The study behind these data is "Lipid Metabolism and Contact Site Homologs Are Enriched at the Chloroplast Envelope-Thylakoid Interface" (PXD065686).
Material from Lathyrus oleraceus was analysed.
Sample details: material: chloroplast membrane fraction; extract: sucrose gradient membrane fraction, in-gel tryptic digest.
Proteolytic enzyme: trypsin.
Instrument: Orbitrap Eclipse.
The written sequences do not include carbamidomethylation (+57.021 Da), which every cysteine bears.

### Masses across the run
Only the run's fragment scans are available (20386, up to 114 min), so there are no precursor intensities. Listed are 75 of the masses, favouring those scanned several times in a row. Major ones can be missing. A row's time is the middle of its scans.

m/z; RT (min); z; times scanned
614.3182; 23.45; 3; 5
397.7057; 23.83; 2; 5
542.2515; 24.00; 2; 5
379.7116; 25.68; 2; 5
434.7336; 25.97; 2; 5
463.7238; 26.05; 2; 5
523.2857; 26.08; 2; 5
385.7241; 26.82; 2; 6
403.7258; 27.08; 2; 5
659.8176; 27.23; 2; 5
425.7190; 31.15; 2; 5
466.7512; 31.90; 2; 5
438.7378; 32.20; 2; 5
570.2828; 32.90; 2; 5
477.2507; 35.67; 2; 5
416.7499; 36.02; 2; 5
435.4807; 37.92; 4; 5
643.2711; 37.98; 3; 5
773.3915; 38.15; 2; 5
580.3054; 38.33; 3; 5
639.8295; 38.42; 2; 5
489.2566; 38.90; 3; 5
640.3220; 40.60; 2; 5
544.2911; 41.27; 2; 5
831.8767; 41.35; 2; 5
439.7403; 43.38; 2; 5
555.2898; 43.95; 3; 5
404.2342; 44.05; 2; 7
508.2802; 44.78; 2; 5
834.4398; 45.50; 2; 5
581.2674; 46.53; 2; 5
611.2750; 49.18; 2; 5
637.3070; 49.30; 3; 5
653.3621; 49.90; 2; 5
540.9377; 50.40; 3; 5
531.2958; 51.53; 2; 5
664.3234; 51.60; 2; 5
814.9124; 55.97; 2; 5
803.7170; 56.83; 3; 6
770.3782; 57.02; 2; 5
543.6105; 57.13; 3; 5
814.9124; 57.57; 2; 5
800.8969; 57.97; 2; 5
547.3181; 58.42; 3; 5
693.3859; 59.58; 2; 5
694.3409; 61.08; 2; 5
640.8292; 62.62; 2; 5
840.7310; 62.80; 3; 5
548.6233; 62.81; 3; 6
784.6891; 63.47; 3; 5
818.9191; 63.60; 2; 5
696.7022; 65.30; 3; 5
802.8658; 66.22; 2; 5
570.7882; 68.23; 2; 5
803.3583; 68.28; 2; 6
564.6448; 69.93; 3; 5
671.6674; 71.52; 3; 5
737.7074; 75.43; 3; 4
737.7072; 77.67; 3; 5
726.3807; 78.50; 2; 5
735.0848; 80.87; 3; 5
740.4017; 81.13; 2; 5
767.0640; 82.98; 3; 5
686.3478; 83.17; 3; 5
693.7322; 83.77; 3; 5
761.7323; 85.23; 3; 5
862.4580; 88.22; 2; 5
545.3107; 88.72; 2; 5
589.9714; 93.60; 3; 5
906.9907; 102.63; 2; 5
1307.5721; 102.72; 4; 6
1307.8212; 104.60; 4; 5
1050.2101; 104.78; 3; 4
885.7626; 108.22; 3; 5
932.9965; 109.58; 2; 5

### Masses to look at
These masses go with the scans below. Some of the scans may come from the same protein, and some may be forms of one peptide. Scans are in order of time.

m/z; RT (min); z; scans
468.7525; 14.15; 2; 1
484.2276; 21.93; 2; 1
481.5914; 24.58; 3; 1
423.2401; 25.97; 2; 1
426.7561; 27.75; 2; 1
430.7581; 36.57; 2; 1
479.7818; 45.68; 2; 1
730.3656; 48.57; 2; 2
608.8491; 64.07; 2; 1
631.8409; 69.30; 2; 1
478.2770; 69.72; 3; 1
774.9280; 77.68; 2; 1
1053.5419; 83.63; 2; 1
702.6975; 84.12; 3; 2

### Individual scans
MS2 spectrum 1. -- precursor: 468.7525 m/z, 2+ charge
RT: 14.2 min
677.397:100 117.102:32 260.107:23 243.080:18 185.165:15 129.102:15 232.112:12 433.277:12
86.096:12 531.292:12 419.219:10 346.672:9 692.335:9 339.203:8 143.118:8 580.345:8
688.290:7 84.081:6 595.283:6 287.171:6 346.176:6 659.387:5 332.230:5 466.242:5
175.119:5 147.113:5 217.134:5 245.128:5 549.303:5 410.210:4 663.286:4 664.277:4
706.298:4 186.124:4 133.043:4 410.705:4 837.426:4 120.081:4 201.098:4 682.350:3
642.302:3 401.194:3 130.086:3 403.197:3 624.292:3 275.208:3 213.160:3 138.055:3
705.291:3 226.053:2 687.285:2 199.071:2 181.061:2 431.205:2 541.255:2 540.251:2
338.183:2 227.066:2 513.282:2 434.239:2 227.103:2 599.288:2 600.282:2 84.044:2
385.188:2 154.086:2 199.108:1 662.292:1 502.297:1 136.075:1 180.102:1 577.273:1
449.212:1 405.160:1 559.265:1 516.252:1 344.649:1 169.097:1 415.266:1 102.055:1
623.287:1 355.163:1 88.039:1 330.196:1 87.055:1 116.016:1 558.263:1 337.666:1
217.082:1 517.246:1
Assignments:
- 147.113: y1 +K
- 275.208: y2 +K
- 332.230: y3 +G
- 433.277: y4 +T
- 580.345: y5 +F
- 677.397: y6 +P
- 339.203: y6++
- 837.426: y7 +C
- 419.219: y7++
- 260.107: b2 +VC
- 662.292: b6
- 129.102: y1-H2O
- 130.086: y1-NH3
- 415.266: y4-H2O
- 659.387: y6-H2O
- 330.196: y6-H2O++
- 410.210: y7-H2O++
- 410.705: y7-NH3++
- 232.112: a2
- 186.124: int. GK
- 217.134: int. PF-CO
- 245.128: int. PF
- 287.171: int. TGK
- 346.176: int. PFT
- 403.197: int. PFTG
- 405.160: int. CPF
- 434.239: int. FTGK
- 531.292: int. PFTGK
- 84.081: Imm-K-NH3
- 120.081: Imm-F
- 133.043: Imm-C(cam)
Sequence: VCPFTGKK [0.99]

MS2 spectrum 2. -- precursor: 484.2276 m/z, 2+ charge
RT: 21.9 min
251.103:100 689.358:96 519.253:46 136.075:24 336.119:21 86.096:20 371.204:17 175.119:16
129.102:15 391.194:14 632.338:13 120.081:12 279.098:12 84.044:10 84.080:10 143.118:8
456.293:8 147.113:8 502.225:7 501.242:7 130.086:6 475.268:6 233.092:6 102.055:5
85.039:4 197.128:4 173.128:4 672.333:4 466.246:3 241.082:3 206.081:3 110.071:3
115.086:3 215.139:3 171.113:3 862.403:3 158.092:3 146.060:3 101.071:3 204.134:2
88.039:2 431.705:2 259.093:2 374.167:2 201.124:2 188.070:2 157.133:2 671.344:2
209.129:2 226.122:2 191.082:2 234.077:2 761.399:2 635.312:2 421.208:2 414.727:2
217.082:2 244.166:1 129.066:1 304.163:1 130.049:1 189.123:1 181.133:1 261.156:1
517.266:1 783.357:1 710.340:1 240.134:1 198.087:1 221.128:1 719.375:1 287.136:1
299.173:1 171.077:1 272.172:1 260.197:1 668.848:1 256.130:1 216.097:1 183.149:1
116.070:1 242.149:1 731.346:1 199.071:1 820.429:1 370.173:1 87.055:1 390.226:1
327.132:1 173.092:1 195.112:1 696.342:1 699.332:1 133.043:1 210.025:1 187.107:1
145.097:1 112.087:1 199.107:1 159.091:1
Assignments:
- 175.119: y1 +R
- 304.163: y2 +E
- 391.194: y3 +S
- 519.253: y4 +Q
- 632.338: y5 +I
- 689.358: y6 +G
- 279.098: b2 +DY
- 336.119: b3 +G
- 158.092: y1-NH3
- 287.136: y2-NH3
- 374.167: y3-NH3
- 501.242: y4-H2O
- 502.225: y4-NH3
- 671.344: y6-H2O
- 672.333: y6-NH3
- 88.039: a1
- 251.103: a2
- 143.118: int. GI-CO
- 171.113: int. GI
- 198.087: int. QS-H2O
- 199.071: int. SE-H2O
- 216.097: int. QS
- 217.082: int. SE
- 242.149: int. IQ
- 299.173: int. GIQ
- 84.044: Imm-E-H2O
- 86.096: Imm-L/I
- 101.071: Imm-Q
- 102.055: Imm-E
- 112.087: Imm-R-NH3
- 136.075: Imm-Y
Sequence: DYGIQSER [0.99]

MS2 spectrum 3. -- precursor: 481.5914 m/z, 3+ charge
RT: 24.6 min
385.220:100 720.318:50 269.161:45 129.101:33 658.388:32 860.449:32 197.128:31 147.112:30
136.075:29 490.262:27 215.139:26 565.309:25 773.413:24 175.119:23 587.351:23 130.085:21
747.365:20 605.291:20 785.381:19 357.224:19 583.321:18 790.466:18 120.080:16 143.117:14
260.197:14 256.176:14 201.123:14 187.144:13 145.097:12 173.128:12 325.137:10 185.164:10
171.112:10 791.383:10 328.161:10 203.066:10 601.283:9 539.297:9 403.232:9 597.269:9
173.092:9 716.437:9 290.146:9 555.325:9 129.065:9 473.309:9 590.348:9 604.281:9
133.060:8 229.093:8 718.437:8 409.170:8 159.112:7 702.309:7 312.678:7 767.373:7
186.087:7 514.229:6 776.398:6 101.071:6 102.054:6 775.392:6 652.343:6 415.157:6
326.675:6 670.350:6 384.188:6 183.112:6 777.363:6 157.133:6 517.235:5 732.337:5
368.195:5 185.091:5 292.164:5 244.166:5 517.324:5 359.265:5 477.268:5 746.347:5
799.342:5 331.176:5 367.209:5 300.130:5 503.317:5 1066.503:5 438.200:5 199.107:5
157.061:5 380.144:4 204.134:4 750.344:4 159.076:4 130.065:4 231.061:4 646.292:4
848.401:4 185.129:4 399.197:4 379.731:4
Assignments:
- 147.112: y1 +K
- 260.197: y2 +L
- 359.265: y3 +V
- 473.309: y4 +N
- 587.351: y5 +N
- 658.388: y6 +A
- 773.413: y7 +D
- 860.449: y8 +S
- 256.176: b2 +RV
- 385.220: b3 +E
- 583.321: b5 +PT
- 292.164: b5++
- 670.350: b6 +S
- 785.381: b7 +D
- 129.101: y1-H2O
- 130.085: y1-NH3
- 120.080: b2-NH3++
- 367.209: b3-H2O
- 368.195: b3-NH3
- 565.309: b5-H2O
- 652.343: b6-H2O
- 326.675: b6-H2O++
- 767.373: b7-H2O
- 384.188: b7-H2O++
- 357.224: a3
- 555.325: a5
- 300.130: int. ANN
- 328.161: int. NNV
- 399.197: int. ANNV
- 415.157: int. DANN
- 102.054: Imm-E
Sequence: RVEPTSDANNVLK [0.99]

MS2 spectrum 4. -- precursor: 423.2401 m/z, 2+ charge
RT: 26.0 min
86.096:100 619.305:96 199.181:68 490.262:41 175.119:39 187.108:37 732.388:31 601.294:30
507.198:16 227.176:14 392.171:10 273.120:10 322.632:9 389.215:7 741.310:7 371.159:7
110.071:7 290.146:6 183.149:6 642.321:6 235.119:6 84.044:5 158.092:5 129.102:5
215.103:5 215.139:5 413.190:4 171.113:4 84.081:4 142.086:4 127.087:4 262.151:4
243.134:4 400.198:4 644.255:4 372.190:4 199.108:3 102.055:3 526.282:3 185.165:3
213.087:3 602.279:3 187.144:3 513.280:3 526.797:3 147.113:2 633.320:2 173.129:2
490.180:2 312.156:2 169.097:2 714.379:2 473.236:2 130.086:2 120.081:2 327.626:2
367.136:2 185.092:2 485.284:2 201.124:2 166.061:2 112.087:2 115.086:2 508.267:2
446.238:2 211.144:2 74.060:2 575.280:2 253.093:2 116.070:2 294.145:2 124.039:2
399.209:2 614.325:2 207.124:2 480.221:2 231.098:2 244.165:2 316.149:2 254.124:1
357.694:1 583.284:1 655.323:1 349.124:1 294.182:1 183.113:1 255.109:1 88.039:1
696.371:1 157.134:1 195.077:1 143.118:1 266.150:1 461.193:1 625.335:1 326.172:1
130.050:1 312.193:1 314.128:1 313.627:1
Assignments:
- 175.119: y1 +R
- 290.146: y2 +D
- 389.215: y3 +V
- 490.262: y4 +T
- 619.305: y5 +E
- 732.388: y6 +L
- 227.176: b2 +LL
- 158.092: y1-NH3
- 273.120: y2-NH3
- 372.190: y3-NH3
- 473.236: y4-NH3
- 601.294: y5-H2O
- 602.279: y5-NH3
- 714.379: y6-H2O
- 357.694: y6-H2O++
- 199.181: a2
- 173.129: int. TV-CO
- 183.113: int. TV-H2O
- 187.108: int. VD-CO
- 201.124: int. TV
- 213.087: int. ET-H2O
- 215.103: int. VD
- 215.139: int. LE-CO
- 231.098: int. ET
- 243.134: int. LE
- 316.149: int. TVD
- 74.060: Imm-T
- 84.044: Imm-E-H2O
- 86.096: Imm-L/I
- 88.039: Imm-D
- 102.055: Imm-E
- 112.087: Imm-R-NH3
Sequence: LLETVDR [0.99]

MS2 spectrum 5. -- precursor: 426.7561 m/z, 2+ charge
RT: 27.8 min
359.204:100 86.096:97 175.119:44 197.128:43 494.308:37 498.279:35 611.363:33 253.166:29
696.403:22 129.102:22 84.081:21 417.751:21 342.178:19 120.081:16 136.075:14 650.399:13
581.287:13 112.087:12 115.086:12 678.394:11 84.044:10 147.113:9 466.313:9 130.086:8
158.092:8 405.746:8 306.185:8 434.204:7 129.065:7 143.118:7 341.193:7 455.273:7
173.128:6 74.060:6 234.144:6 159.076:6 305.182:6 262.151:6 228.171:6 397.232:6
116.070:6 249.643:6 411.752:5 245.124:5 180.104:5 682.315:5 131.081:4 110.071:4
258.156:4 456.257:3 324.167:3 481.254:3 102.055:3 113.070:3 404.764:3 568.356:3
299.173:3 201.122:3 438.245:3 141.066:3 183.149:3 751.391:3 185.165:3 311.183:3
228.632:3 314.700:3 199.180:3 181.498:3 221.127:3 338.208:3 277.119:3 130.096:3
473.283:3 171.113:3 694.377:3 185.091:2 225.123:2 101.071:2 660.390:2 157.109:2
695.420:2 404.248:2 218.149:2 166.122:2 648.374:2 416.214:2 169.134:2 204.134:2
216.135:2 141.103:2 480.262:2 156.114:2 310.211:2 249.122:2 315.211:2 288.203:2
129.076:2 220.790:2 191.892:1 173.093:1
Assignments:
- 175.119: y1 +R
- 262.151: y2 +S
- 359.204: y3 +P
- 258.156: y4++ +R
- 314.700: y5++ +L
- 225.123: b2 +(pyro)-QI
- 338.208: b3 +L
- 494.308: b4 +R
- 678.394: b6 +PS
- 157.109: y1-H2O
- 158.092: y1-NH3
- 245.124: y2-NH3
- 341.193: y3-H2O
- 342.178: y3-NH3
- 498.279: y4-NH3
- 249.643: y4-NH3++
- 611.363: y5-NH3
- 306.185: y5-NH3++
- 660.390: b6-H2O
- 84.044: a1
- 197.128: a2
- 310.211: a3
- 466.313: a4
- 650.399: a6
- 417.751: p-H2O++
- 185.091: int. PS
- 86.096: Imm-L/I
- 101.071: Imm-Q
- 112.087: Imm-R-NH3
Sequence: (pyro)-QILRPSR [0.98]

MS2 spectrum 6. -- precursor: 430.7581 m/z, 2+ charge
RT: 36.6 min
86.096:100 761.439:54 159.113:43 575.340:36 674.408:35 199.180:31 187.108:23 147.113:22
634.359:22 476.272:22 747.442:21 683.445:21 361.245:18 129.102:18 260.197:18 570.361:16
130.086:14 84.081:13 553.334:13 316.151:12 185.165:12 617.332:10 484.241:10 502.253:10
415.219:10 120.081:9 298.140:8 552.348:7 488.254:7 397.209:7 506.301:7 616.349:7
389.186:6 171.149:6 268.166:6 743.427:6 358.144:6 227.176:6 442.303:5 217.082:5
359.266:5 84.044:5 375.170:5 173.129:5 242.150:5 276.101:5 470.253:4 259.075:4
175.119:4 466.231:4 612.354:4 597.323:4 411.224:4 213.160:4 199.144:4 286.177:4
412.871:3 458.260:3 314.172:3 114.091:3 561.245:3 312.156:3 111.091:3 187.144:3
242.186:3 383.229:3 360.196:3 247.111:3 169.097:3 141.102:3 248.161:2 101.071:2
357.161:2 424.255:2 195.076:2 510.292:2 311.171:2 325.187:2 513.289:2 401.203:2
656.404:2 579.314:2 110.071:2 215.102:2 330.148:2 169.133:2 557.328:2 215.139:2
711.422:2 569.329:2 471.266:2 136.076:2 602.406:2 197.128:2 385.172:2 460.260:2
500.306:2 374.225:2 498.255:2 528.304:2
Assignments:
- 147.113: y1 +K
- 260.197: y2 +I
- 361.245: y3 +T
- 476.272: y4 +D
- 575.340: y5 +V
- 674.408: y6 +V
- 761.439: y7 +S
- 187.108: b2 +VS
- 286.177: b3 +V
- 129.102: y1-H2O
- 130.086: y1-NH3
- 242.186: y2-H2O
- 458.260: y4-H2O
- 557.328: y5-H2O
- 656.404: y6-H2O
- 743.427: y7-H2O
- 169.097: b2-H2O
- 268.166: b3-H2O
- 159.113: a2
- 171.149: int. VV-CO
- 187.144: int. TI-CO
- 197.128: int. TI-H2O
- 199.144: int. VV
- 215.102: int. VD
- 215.139: int. TI
- 217.082: int. DT
- 298.140: int. VDT-H2O
- 314.172: int. VVD
- 316.151: int. VDT
- 401.203: int. SVVD
- 415.219: int. VVDT
- 84.081: Imm-K-NH3
- 86.096: Imm-L/I
Sequence: VSVVDTIK [0.99]
Looks chimeric with: ILQM(ox)VLK, 2+, precursor 430.77. Ions: b2 227.176, y3 359.266, y4 506.301, y5 634.359, y6 747.442

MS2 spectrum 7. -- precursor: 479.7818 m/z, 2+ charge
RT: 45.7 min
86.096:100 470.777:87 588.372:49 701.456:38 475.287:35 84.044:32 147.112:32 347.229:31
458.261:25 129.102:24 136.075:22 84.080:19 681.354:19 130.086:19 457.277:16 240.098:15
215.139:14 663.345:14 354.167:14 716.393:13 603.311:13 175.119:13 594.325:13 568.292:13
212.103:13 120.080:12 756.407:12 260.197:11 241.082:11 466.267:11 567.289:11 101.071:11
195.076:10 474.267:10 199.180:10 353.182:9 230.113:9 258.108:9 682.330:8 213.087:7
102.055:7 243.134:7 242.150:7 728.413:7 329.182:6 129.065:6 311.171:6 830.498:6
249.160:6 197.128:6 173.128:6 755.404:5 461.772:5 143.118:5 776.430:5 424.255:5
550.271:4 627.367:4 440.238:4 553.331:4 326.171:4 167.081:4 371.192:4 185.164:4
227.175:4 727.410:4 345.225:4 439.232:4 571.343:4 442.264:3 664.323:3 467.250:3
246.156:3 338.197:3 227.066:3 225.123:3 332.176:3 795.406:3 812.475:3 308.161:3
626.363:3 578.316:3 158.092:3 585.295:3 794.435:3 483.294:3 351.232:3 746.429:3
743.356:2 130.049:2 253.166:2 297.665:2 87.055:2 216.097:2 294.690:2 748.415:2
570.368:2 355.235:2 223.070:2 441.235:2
Assignments:
- 147.112: y1 +K
- 260.197: y2 +L
- 347.229: y3 +S
- 475.287: y4 +Q
- 588.372: y5 +L
- 294.690: y5++
- 701.456: y6 +L
- 351.232: y6++
- 830.498: y7 +E
- 258.108: b2 +QE
- 371.192: b3 +L
- 129.102: y1-H2O
- 130.086: y1-NH3
- 457.277: y4-H2O
- 458.261: y4-NH3
- 571.343: y5-NH3
- 240.098: b2-H2O
- 241.082: b2-NH3
- 353.182: b3-H2O
- 354.167: b3-NH3
- 466.267: b4-H2O
- 467.250: b4-NH3
- 594.325: b5-H2O
- 681.354: b6-H2O
- 794.435: b7-H2O
- 101.071: a1
- 230.113: a2
- 470.777: p-H2O++
- 199.180: int. LL-CO
- 215.139: int. EL-CO
- 216.097: int. QS
- 225.123: int. EL-H2O
- 227.175: int. LL
- 242.150: int. LQ
- 243.134: int. EL
- 311.171: int. LQS-H2O
- 329.182: int. LQS
- 355.235: int. LLQ
- 442.264: int. LLQS
- 84.044: Imm-E-H2O
- 84.080: Imm-K-NH3
- 86.096: Imm-L/I
- 102.055: Imm-E
Sequence: QELLQSLK [0.99]

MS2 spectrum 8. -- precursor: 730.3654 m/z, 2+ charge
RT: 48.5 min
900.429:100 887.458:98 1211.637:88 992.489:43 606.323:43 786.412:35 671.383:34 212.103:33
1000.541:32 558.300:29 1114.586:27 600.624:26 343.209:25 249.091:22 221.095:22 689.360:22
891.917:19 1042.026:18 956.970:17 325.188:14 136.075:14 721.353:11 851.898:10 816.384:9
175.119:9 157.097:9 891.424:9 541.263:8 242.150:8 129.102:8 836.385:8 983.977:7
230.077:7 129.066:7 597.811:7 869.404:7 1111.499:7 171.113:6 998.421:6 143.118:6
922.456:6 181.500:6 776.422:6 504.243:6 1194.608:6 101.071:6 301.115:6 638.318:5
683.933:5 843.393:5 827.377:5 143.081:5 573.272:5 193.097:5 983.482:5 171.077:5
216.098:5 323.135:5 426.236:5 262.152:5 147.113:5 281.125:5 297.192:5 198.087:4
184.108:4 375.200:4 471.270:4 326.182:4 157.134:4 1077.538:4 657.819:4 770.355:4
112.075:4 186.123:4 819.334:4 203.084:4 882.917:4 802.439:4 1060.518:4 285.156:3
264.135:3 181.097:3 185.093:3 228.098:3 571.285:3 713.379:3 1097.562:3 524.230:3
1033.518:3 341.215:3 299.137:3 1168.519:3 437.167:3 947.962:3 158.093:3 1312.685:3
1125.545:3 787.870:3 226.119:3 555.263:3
Assignments:
- 175.119: y1 +R
- 343.209: y3 +PA
- 471.270: y4 +Q
- 558.300: y5 +S
- 671.383: y6 +I
- 786.412: y7 +D
- 887.458: y8 +T
- 1000.541: y9 +I
- 1114.586: y10 +N
- 1211.637: y11 +P
- 606.323: y11++
- 1312.685: y12 +T
- 249.091: b2 +M(ox)T
- 573.272: b5 +PNI
- 158.093: y1-NH3
- 326.182: y3-NH3
- 1097.562: y10-NH3
- 1194.608: y11-NH3
- 597.811: y11-NH3++
- 185.093: b2-CH4SO
- 555.263: b5-H2O
- 221.095: a2
- 721.353: p-H2O++
- 184.108: int. PN-CO
- 212.103: int. PN
- 226.119: int. QP
- 325.188: int. PNI
- 426.236: int. TPNI
- 541.263: int. PNITD
- 101.071: Imm-Q
Sequence: M(ox)TPNITDISQPAR [0.99]
Looks chimeric with: GASTGYDNAVALPAGGRGDEEELGKENNK, 4+, precursor 730.60. Ions: b2 129.066, y1 147.113, b3 216.098, y3 375.200, y4 504.243, y6 689.360, y7 802.439

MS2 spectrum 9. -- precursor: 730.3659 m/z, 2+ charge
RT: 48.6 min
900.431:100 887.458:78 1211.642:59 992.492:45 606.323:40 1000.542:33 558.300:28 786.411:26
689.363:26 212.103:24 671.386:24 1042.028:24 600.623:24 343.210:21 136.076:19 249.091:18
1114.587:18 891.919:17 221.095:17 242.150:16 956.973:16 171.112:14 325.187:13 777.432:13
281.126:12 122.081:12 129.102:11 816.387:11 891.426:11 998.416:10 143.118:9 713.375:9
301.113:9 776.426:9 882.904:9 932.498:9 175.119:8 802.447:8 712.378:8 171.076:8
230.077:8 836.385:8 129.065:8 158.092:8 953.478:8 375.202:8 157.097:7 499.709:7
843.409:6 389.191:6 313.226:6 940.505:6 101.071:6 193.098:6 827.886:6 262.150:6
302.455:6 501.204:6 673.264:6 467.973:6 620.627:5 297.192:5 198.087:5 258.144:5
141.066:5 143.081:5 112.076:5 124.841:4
Same precursor as scan 8 and at about the same time. The peaks in common include that scan's y5, y6, y7, y8, y9, y10, y11 and y11++.
Assignments:
- 175.119: y1 +R
- 343.210: y3 +PA
- 558.300: y5 +SQ
- 671.386: y6 +I
- 786.411: y7 +D
- 887.458: y8 +T
- 1000.542: y9 +I
- 1114.587: y10 +N
- 1211.642: y11 +P
- 606.323: y11++
- 249.091: b2 +M(ox)T
- 158.092: y1-NH3
- 221.095: a2
- 325.187: int. PNI
- 101.071: Imm-Q
Sequence: M(ox)TPNITDISQPAR [0.99]

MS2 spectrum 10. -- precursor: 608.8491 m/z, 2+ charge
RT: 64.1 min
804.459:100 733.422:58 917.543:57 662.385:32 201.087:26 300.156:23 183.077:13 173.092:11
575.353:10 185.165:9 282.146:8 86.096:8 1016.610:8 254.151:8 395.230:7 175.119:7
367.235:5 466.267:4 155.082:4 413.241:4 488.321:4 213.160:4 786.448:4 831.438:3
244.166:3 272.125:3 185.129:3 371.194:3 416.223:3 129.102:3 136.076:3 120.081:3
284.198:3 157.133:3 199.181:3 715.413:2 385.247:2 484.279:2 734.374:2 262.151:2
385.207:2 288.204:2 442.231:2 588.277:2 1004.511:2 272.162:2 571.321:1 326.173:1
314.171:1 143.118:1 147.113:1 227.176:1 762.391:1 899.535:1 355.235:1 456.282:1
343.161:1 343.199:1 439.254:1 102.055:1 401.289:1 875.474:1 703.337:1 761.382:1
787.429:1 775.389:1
Assignments:
- 175.119: y1 +R
- 288.204: y2 +L
- 401.289: y3 +L
- 488.321: y4 +S
- 575.353: y5 +S
- 662.385: y6 +S
- 733.422: y7 +A
- 804.459: y8 +A
- 917.543: y9 +I
- 1016.610: y10 +V
- 201.087: b2 +EA
- 300.156: b3 +V
- 413.241: b4 +I
- 484.279: b5 +A
- 715.413: y7-H2O
- 786.448: y8-H2O
- 787.429: y8-NH3
- 899.535: y9-H2O
- 183.077: b2-H2O
- 282.146: b3-H2O
- 395.230: b4-H2O
- 466.267: b5-H2O
- 102.055: a1
- 173.092: a2
- 272.162: a3
- 385.247: a4
- 456.282: a5
- 157.133: int. IA-CO
- 185.129: int. IA
- 185.165: int. VI-CO
- 199.181: int. LL-CO
- 213.160: int. VI
- 227.176: int. LL
- 284.198: int. AVI
- 343.199: int. IAAS
- 355.235: int. AVIA
- 86.096: Imm-L/I
Sequence: EAVIAASSSLLR [0.99]

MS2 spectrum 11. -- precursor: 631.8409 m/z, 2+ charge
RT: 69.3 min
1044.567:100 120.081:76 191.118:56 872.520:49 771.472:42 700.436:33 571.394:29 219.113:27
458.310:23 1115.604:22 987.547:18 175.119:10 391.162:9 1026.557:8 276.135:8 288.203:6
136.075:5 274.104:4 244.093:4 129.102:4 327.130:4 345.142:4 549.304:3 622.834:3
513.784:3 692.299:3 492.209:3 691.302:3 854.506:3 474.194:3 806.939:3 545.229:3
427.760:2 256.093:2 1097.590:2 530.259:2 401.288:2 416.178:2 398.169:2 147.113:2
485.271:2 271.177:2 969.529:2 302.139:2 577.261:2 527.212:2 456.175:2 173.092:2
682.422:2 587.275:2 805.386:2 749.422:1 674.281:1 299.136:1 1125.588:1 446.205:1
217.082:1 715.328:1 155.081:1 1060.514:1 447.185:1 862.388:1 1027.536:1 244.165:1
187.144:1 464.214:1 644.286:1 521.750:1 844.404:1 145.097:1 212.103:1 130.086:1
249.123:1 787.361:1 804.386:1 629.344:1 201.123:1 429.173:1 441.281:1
Assignments:
- 175.119: y1 +R
- 288.203: y2 +I
- 401.288: y3 +I
- 458.310: y4 +G
- 571.394: y5 +L
- 700.436: y6 +E
- 771.472: y7 +A
- 872.520: y8 +T
- 987.547: y9 +D
- 1044.567: y10 +G
- 1115.604: y11 +A
- 219.113: b2 +FA
- 276.135: b3 +G
- 391.162: b4 +D
- 492.209: b5 +T
- 862.388: b9
- 271.177: y2-NH3
- 441.281: y4-NH3
- 682.422: y6-H2O
- 854.506: y8-H2O
- 427.760: y8-H2O++
- 969.529: y9-H2O
- 485.271: y9-H2O++
- 1026.557: y10-H2O
- 1027.536: y10-NH3
- 513.784: y10-H2O++
- 1097.590: y11-H2O
- 549.304: y11-H2O++
- 474.194: b5-H2O
- 674.281: b7-H2O
- 787.361: b8-H2O
- 191.118: a2
- 464.214: a5
- 622.834: p-H2O++
- 145.097: int. TA-CO
- 155.081: int. TA-H2O
- 173.092: int. TA
- 217.082: int. DT
- 244.093: int. AGD
- 256.093: int. GDT-H2O
- 274.104: int. GDT
- 345.142: int. AGDT
- 120.081: Imm-F
Sequence: FAGDTAELGIIR [0.99]

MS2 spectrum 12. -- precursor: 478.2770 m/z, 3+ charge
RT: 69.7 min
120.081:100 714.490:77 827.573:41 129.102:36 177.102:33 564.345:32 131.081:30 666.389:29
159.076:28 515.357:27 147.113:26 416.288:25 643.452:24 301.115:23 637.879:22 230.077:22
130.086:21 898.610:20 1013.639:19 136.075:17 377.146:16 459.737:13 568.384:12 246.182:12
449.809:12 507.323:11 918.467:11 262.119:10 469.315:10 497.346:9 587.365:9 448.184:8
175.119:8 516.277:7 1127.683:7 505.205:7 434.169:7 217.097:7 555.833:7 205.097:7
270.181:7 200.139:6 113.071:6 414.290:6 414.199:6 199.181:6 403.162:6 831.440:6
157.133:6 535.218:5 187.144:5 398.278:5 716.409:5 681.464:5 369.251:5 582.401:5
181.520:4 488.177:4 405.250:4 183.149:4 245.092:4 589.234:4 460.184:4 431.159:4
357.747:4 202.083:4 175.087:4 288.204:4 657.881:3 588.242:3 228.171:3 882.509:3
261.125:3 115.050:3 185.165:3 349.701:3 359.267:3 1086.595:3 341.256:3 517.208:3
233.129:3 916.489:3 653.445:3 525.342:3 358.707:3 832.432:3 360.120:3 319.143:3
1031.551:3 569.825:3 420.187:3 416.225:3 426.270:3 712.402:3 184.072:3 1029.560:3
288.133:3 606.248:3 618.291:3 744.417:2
Assignments:
- 147.113: y1 +K
- 246.182: y2 +V
- 359.267: y3 +L
- 416.288: y4 +G
- 515.357: y5 +V
- 643.452: y6 +K
- 714.490: y7 +A
- 357.747: y7++
- 827.573: y8 +I
- 414.290: y8++
- 898.610: y9 +A
- 449.809: y9++
- 1013.639: y10 +D
- 507.323: y10++
- 1127.683: y11 +N
- 564.345: y11++
- 637.879: y12++ +F
- 666.389: y13++ +G
- 159.076: b2 +TG
- 420.187: b4 +FN
- 535.218: b5 +D
- 606.248: b6 +A
- 918.467: b9 +IAK
- 459.737: b9++
- 129.102: y1-H2O
- 130.086: y1-NH3
- 228.171: y2-H2O
- 341.256: y3-H2O
- 398.278: y4-H2O
- 555.833: y11-NH3++
- 657.881: y13-NH3++
- 288.133: b3-H2O
- 403.162: b4-NH3
- 517.208: b5-H2O
- 588.242: b6-H2O
- 131.081: a2
- 177.102: int. GF-CO
- 200.139: int. AK
- 202.083: int. ND-CO
- 205.097: int. GF
- 230.077: int. ND
- 262.119: int. FN
- 270.181: int. VGL
- 301.115: int. NDA
- 319.143: int. GFN
- 369.251: int. VGLV
- 377.146: int. FND
- 414.199: int. NDAI
- 434.169: int. GFND
- 448.184: int. FNDA
- 120.081: Imm-F
Sequence: TGFNDAIAKVGLVK [0.99]
Looks chimeric with: YKLPYTLLSDEGNKIR, 4+, precursor 478.27. Ions: y1 175.119, y2 288.204, b3 405.250, y5 587.365, y6 716.409, y9 1031.551

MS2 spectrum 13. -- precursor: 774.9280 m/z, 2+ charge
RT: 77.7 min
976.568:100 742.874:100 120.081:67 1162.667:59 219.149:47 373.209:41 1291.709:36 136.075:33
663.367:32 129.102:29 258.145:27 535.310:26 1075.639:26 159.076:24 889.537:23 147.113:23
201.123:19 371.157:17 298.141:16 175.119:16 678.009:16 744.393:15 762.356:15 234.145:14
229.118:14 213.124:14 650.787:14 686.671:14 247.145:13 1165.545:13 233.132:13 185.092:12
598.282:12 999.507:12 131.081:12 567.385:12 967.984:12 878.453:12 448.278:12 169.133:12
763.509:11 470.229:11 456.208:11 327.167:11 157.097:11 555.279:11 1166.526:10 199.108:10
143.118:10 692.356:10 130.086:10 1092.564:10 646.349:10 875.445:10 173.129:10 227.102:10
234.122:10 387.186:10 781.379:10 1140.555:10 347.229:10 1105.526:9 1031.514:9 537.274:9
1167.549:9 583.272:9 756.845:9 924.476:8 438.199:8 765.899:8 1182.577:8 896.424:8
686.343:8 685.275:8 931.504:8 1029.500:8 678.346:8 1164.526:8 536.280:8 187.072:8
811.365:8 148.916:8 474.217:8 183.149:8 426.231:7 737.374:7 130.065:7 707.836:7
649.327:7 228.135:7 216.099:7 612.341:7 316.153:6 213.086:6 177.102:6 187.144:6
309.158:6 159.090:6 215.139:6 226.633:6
Assignments:
- 147.113: y1 +K
- 234.145: y2 +S
- 347.229: y3 +L
- 448.278: y4 +T
- 535.310: y5 +S
- 663.367: y6 +Q
- 889.537: y8 +LL
- 976.568: y9 +S
- 1075.639: y10 +V
- 1162.667: y11 +S
- 1291.709: y12 +E
- 159.076: b2 +SA
- 258.145: b3 +V
- 387.186: b4 +E
- 474.217: b5 +S
- 129.102: y1-H2O
- 130.086: y1-NH3
- 456.208: b5-H2O
- 555.279: b6-H2O
- 131.081: a2
Sequence: SAVESVSLLQSTLSK [0.99]

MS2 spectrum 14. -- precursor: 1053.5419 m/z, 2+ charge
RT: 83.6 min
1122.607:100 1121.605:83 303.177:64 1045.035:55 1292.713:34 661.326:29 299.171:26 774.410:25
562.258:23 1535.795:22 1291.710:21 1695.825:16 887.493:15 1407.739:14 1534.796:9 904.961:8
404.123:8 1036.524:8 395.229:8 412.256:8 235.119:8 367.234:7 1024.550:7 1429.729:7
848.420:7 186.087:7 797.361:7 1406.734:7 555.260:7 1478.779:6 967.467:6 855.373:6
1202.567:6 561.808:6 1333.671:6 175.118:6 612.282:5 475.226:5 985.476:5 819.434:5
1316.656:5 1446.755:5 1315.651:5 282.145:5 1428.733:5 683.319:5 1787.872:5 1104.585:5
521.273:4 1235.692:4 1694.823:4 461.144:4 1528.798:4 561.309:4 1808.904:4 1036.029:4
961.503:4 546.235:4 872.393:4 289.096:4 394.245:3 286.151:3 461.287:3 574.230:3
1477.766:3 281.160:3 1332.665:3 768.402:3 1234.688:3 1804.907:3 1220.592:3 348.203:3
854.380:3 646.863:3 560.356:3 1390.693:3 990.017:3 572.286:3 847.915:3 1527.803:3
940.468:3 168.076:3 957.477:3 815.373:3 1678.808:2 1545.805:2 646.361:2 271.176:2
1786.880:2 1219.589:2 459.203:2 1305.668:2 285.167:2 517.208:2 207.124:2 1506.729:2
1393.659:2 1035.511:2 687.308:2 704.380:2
Assignments:
- 175.118: y1 +R
- 303.177: y2 +Q
- 475.226: y4 +GD
- 562.258: y5 +S
- 661.326: y6 +V
- 774.410: y7 +I
- 887.493: y8 +L
- 1024.550: y9 +H
- 1121.605: y10 +P
- 561.309: y10++
- 1234.688: y11 +L
- 1291.710: y12 +G
- 646.361: y12++
- 1406.734: y13 +D
- 1477.766: y14 +A
- 1534.796: y15 +G
- 1694.823: y16 +C
- 847.915: y16++
- 186.087: b2 +QG
- 299.171: b3 +L
- 412.256: b4 +L
- 572.286: b5 +C
- 815.373: b8 +GAD
- 872.393: b9 +G
- 985.476: b10 +L
- 1219.589: b12 +PH
- 1332.665: b13 +L
- 285.167: y2-H2O
- 286.151: y2-NH3
- 1104.585: y10-NH3
- 168.076: b2-H2O
- 281.160: b3-H2O
- 282.145: b3-NH3
- 394.245: b4-H2O
- 395.229: b4-NH3
- 555.260: b5-NH3
- 612.282: b6-NH3
- 683.319: b7-NH3
- 797.361: b8-H2O
- 854.380: b9-H2O
- 855.373: b9-NH3
- 967.467: b10-H2O
- 1202.567: b12-NH3
- 1315.651: b13-NH3
- 1428.733: b14-NH3
- 1527.803: b15-NH3
- 1786.880: b18-NH3
- 957.477: b19-H2O++
- 271.176: a3
- 1045.035: p-NH3++
- 207.124: int. PH-CO
- 235.119: int. PH
- 289.096: int. CGA
- 348.203: int. LPH
- 404.123: int. CGAD
- 461.287: int. LPHL
- 560.356: int. PHLIV
- 646.863: y12++ M+1
- 1122.607: y10 M+1
- 1220.592: b12 M+1
- 1235.692: y11 M+1
- 1316.656: b13-NH3 M+1
- 1429.729: b14-NH3 M+1
- 1528.798: b15-NH3 M+1
- 1787.872: b18-NH3 M+1
Sequence: QGLLCGADGLPHLIVSGDQR [0.99]

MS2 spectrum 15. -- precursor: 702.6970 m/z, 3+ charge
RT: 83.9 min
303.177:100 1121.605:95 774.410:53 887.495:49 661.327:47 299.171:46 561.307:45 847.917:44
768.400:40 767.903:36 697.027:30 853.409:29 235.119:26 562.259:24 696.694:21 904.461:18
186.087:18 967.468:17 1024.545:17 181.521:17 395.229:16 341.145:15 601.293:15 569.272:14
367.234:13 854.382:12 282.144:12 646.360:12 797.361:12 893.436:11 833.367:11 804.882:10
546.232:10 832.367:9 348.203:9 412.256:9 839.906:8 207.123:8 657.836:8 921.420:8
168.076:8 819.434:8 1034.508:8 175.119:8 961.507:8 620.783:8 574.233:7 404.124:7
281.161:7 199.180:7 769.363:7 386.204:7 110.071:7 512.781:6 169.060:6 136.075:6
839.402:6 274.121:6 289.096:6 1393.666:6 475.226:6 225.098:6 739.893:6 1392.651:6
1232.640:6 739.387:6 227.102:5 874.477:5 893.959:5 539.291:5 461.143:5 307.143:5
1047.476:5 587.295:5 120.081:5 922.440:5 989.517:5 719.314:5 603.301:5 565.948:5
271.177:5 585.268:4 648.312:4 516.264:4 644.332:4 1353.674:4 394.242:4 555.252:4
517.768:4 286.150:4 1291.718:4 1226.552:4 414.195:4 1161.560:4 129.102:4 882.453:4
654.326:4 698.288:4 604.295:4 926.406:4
Same neutral mass as scan 14, at another charge and at about the same time. Shared peaks include that scan's y7, y8, y9, y10, y10++, y12, y12++ and y16++.
Assignments:
- 175.119: y1 +R
- 303.177: y2 +Q
- 475.226: y4 +GD
- 562.259: y5 +S
- 661.327: y6 +V
- 774.410: y7 +I
- 887.495: y8 +L
- 1024.545: y9 +H
- 512.781: y9++
- 1121.605: y10 +P
- 561.307: y10++
- 1291.718: y12 +GL
- 646.360: y12++
- 739.387: y14++ +AD
- 767.903: y15++ +G
- 847.917: y16++ +C
- 904.461: y17++ +L
- 989.517: y19++ +GL
- 186.087: b2 +QG
- 299.171: b3 +L
- 412.256: b4 +L
- 286.150: y2-NH3
- 839.402: y16-NH3++
- 168.076: b2-H2O
- 169.060: b2-NH3
- 281.161: b3-H2O
- 282.144: b3-NH3
- 394.242: b4-H2O
- 395.229: b4-NH3
- 797.361: b8-H2O
- 854.382: b9-H2O
- 967.468: b10-H2O
- 601.293: b12-H2O++
- 657.836: b13-H2O++
- 271.177: a3
- 696.694: p-H2O+++
- 697.027: p-NH3+++
- 207.123: int. PH-CO
- 235.119: int. PH
- 274.121: int. LC
- 289.096: int. CGA
- 348.203: int. LPH
- 404.124: int. CGAD
- 110.071: Imm-H
- 739.893: y14++ M+1
- 768.400: y15++ M+1
- 839.906: y16-NH3++ M+1
Sequence: QGLLCGADGLPHLIVSGDQR [0.99]

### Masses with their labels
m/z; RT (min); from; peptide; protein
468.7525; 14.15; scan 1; VCPFTGKK; Large ribosomal subunit protein bL28c (A0A9D4W7A5)
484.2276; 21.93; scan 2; DYGIQSER; Protease Do-like 2 (A0A9D4WAK3)
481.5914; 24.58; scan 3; RVEPTSDANNVLK; Protease Do-like 2 (A0A9D4WAK3)
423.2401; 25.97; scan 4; LLETVDR; Uncharacterized protein (A0A9D4XKH6)
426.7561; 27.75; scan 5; (pyro)-QILRPSR; Uncharacterized protein (A0A9D4XKH6)
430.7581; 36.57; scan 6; VSVVDTIK; Uncharacterized protein (A0A9D4XKH6)
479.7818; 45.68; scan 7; QELLQSLK; ATPA
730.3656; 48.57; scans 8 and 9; M(ox)TPNITDISQPAR; dihydropyrimidine dehydrogenase (NADP(+)) (A0A9D4YPW3)
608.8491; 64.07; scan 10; EAVIAASSSLLR; Protease Do-like 2 (A0A9D4WAK3)
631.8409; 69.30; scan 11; FAGDTAELGIIR; Protease Do-like 2 (A0A9D4WAK3)
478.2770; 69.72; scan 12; TGFNDAIAKVGLVK; Triose phosphate/phosphate translocator, chloroplastic (P21727)
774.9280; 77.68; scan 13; SAVESVSLLQSTLSK; demethylphylloquinone reductase (A0A9D4VI66)
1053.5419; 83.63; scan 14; QGLLCGADGLPHLIVSGDQR; Photosystem I reaction center subunit III (A0A9D5BNZ7)
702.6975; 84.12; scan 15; QGLLCGADGLPHLIVSGDQR; Photosystem I reaction center subunit III (A0A9D5BNZ7)

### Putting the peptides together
- Scans 2, 3, 10 and 11: 4 peptides of Protease Do-like 2 (KIW84_064570, A0A9D4WAK3). These scans cover residues 355-367, 404-415 and 552-571 of its 629 residues.
- Scans 4, 5 and 6: 3 peptides of Uncharacterized protein (KIW84_045338, A0A9D4XKH6). These scans cover residues 92-106 and 223-229 of its 248 residues.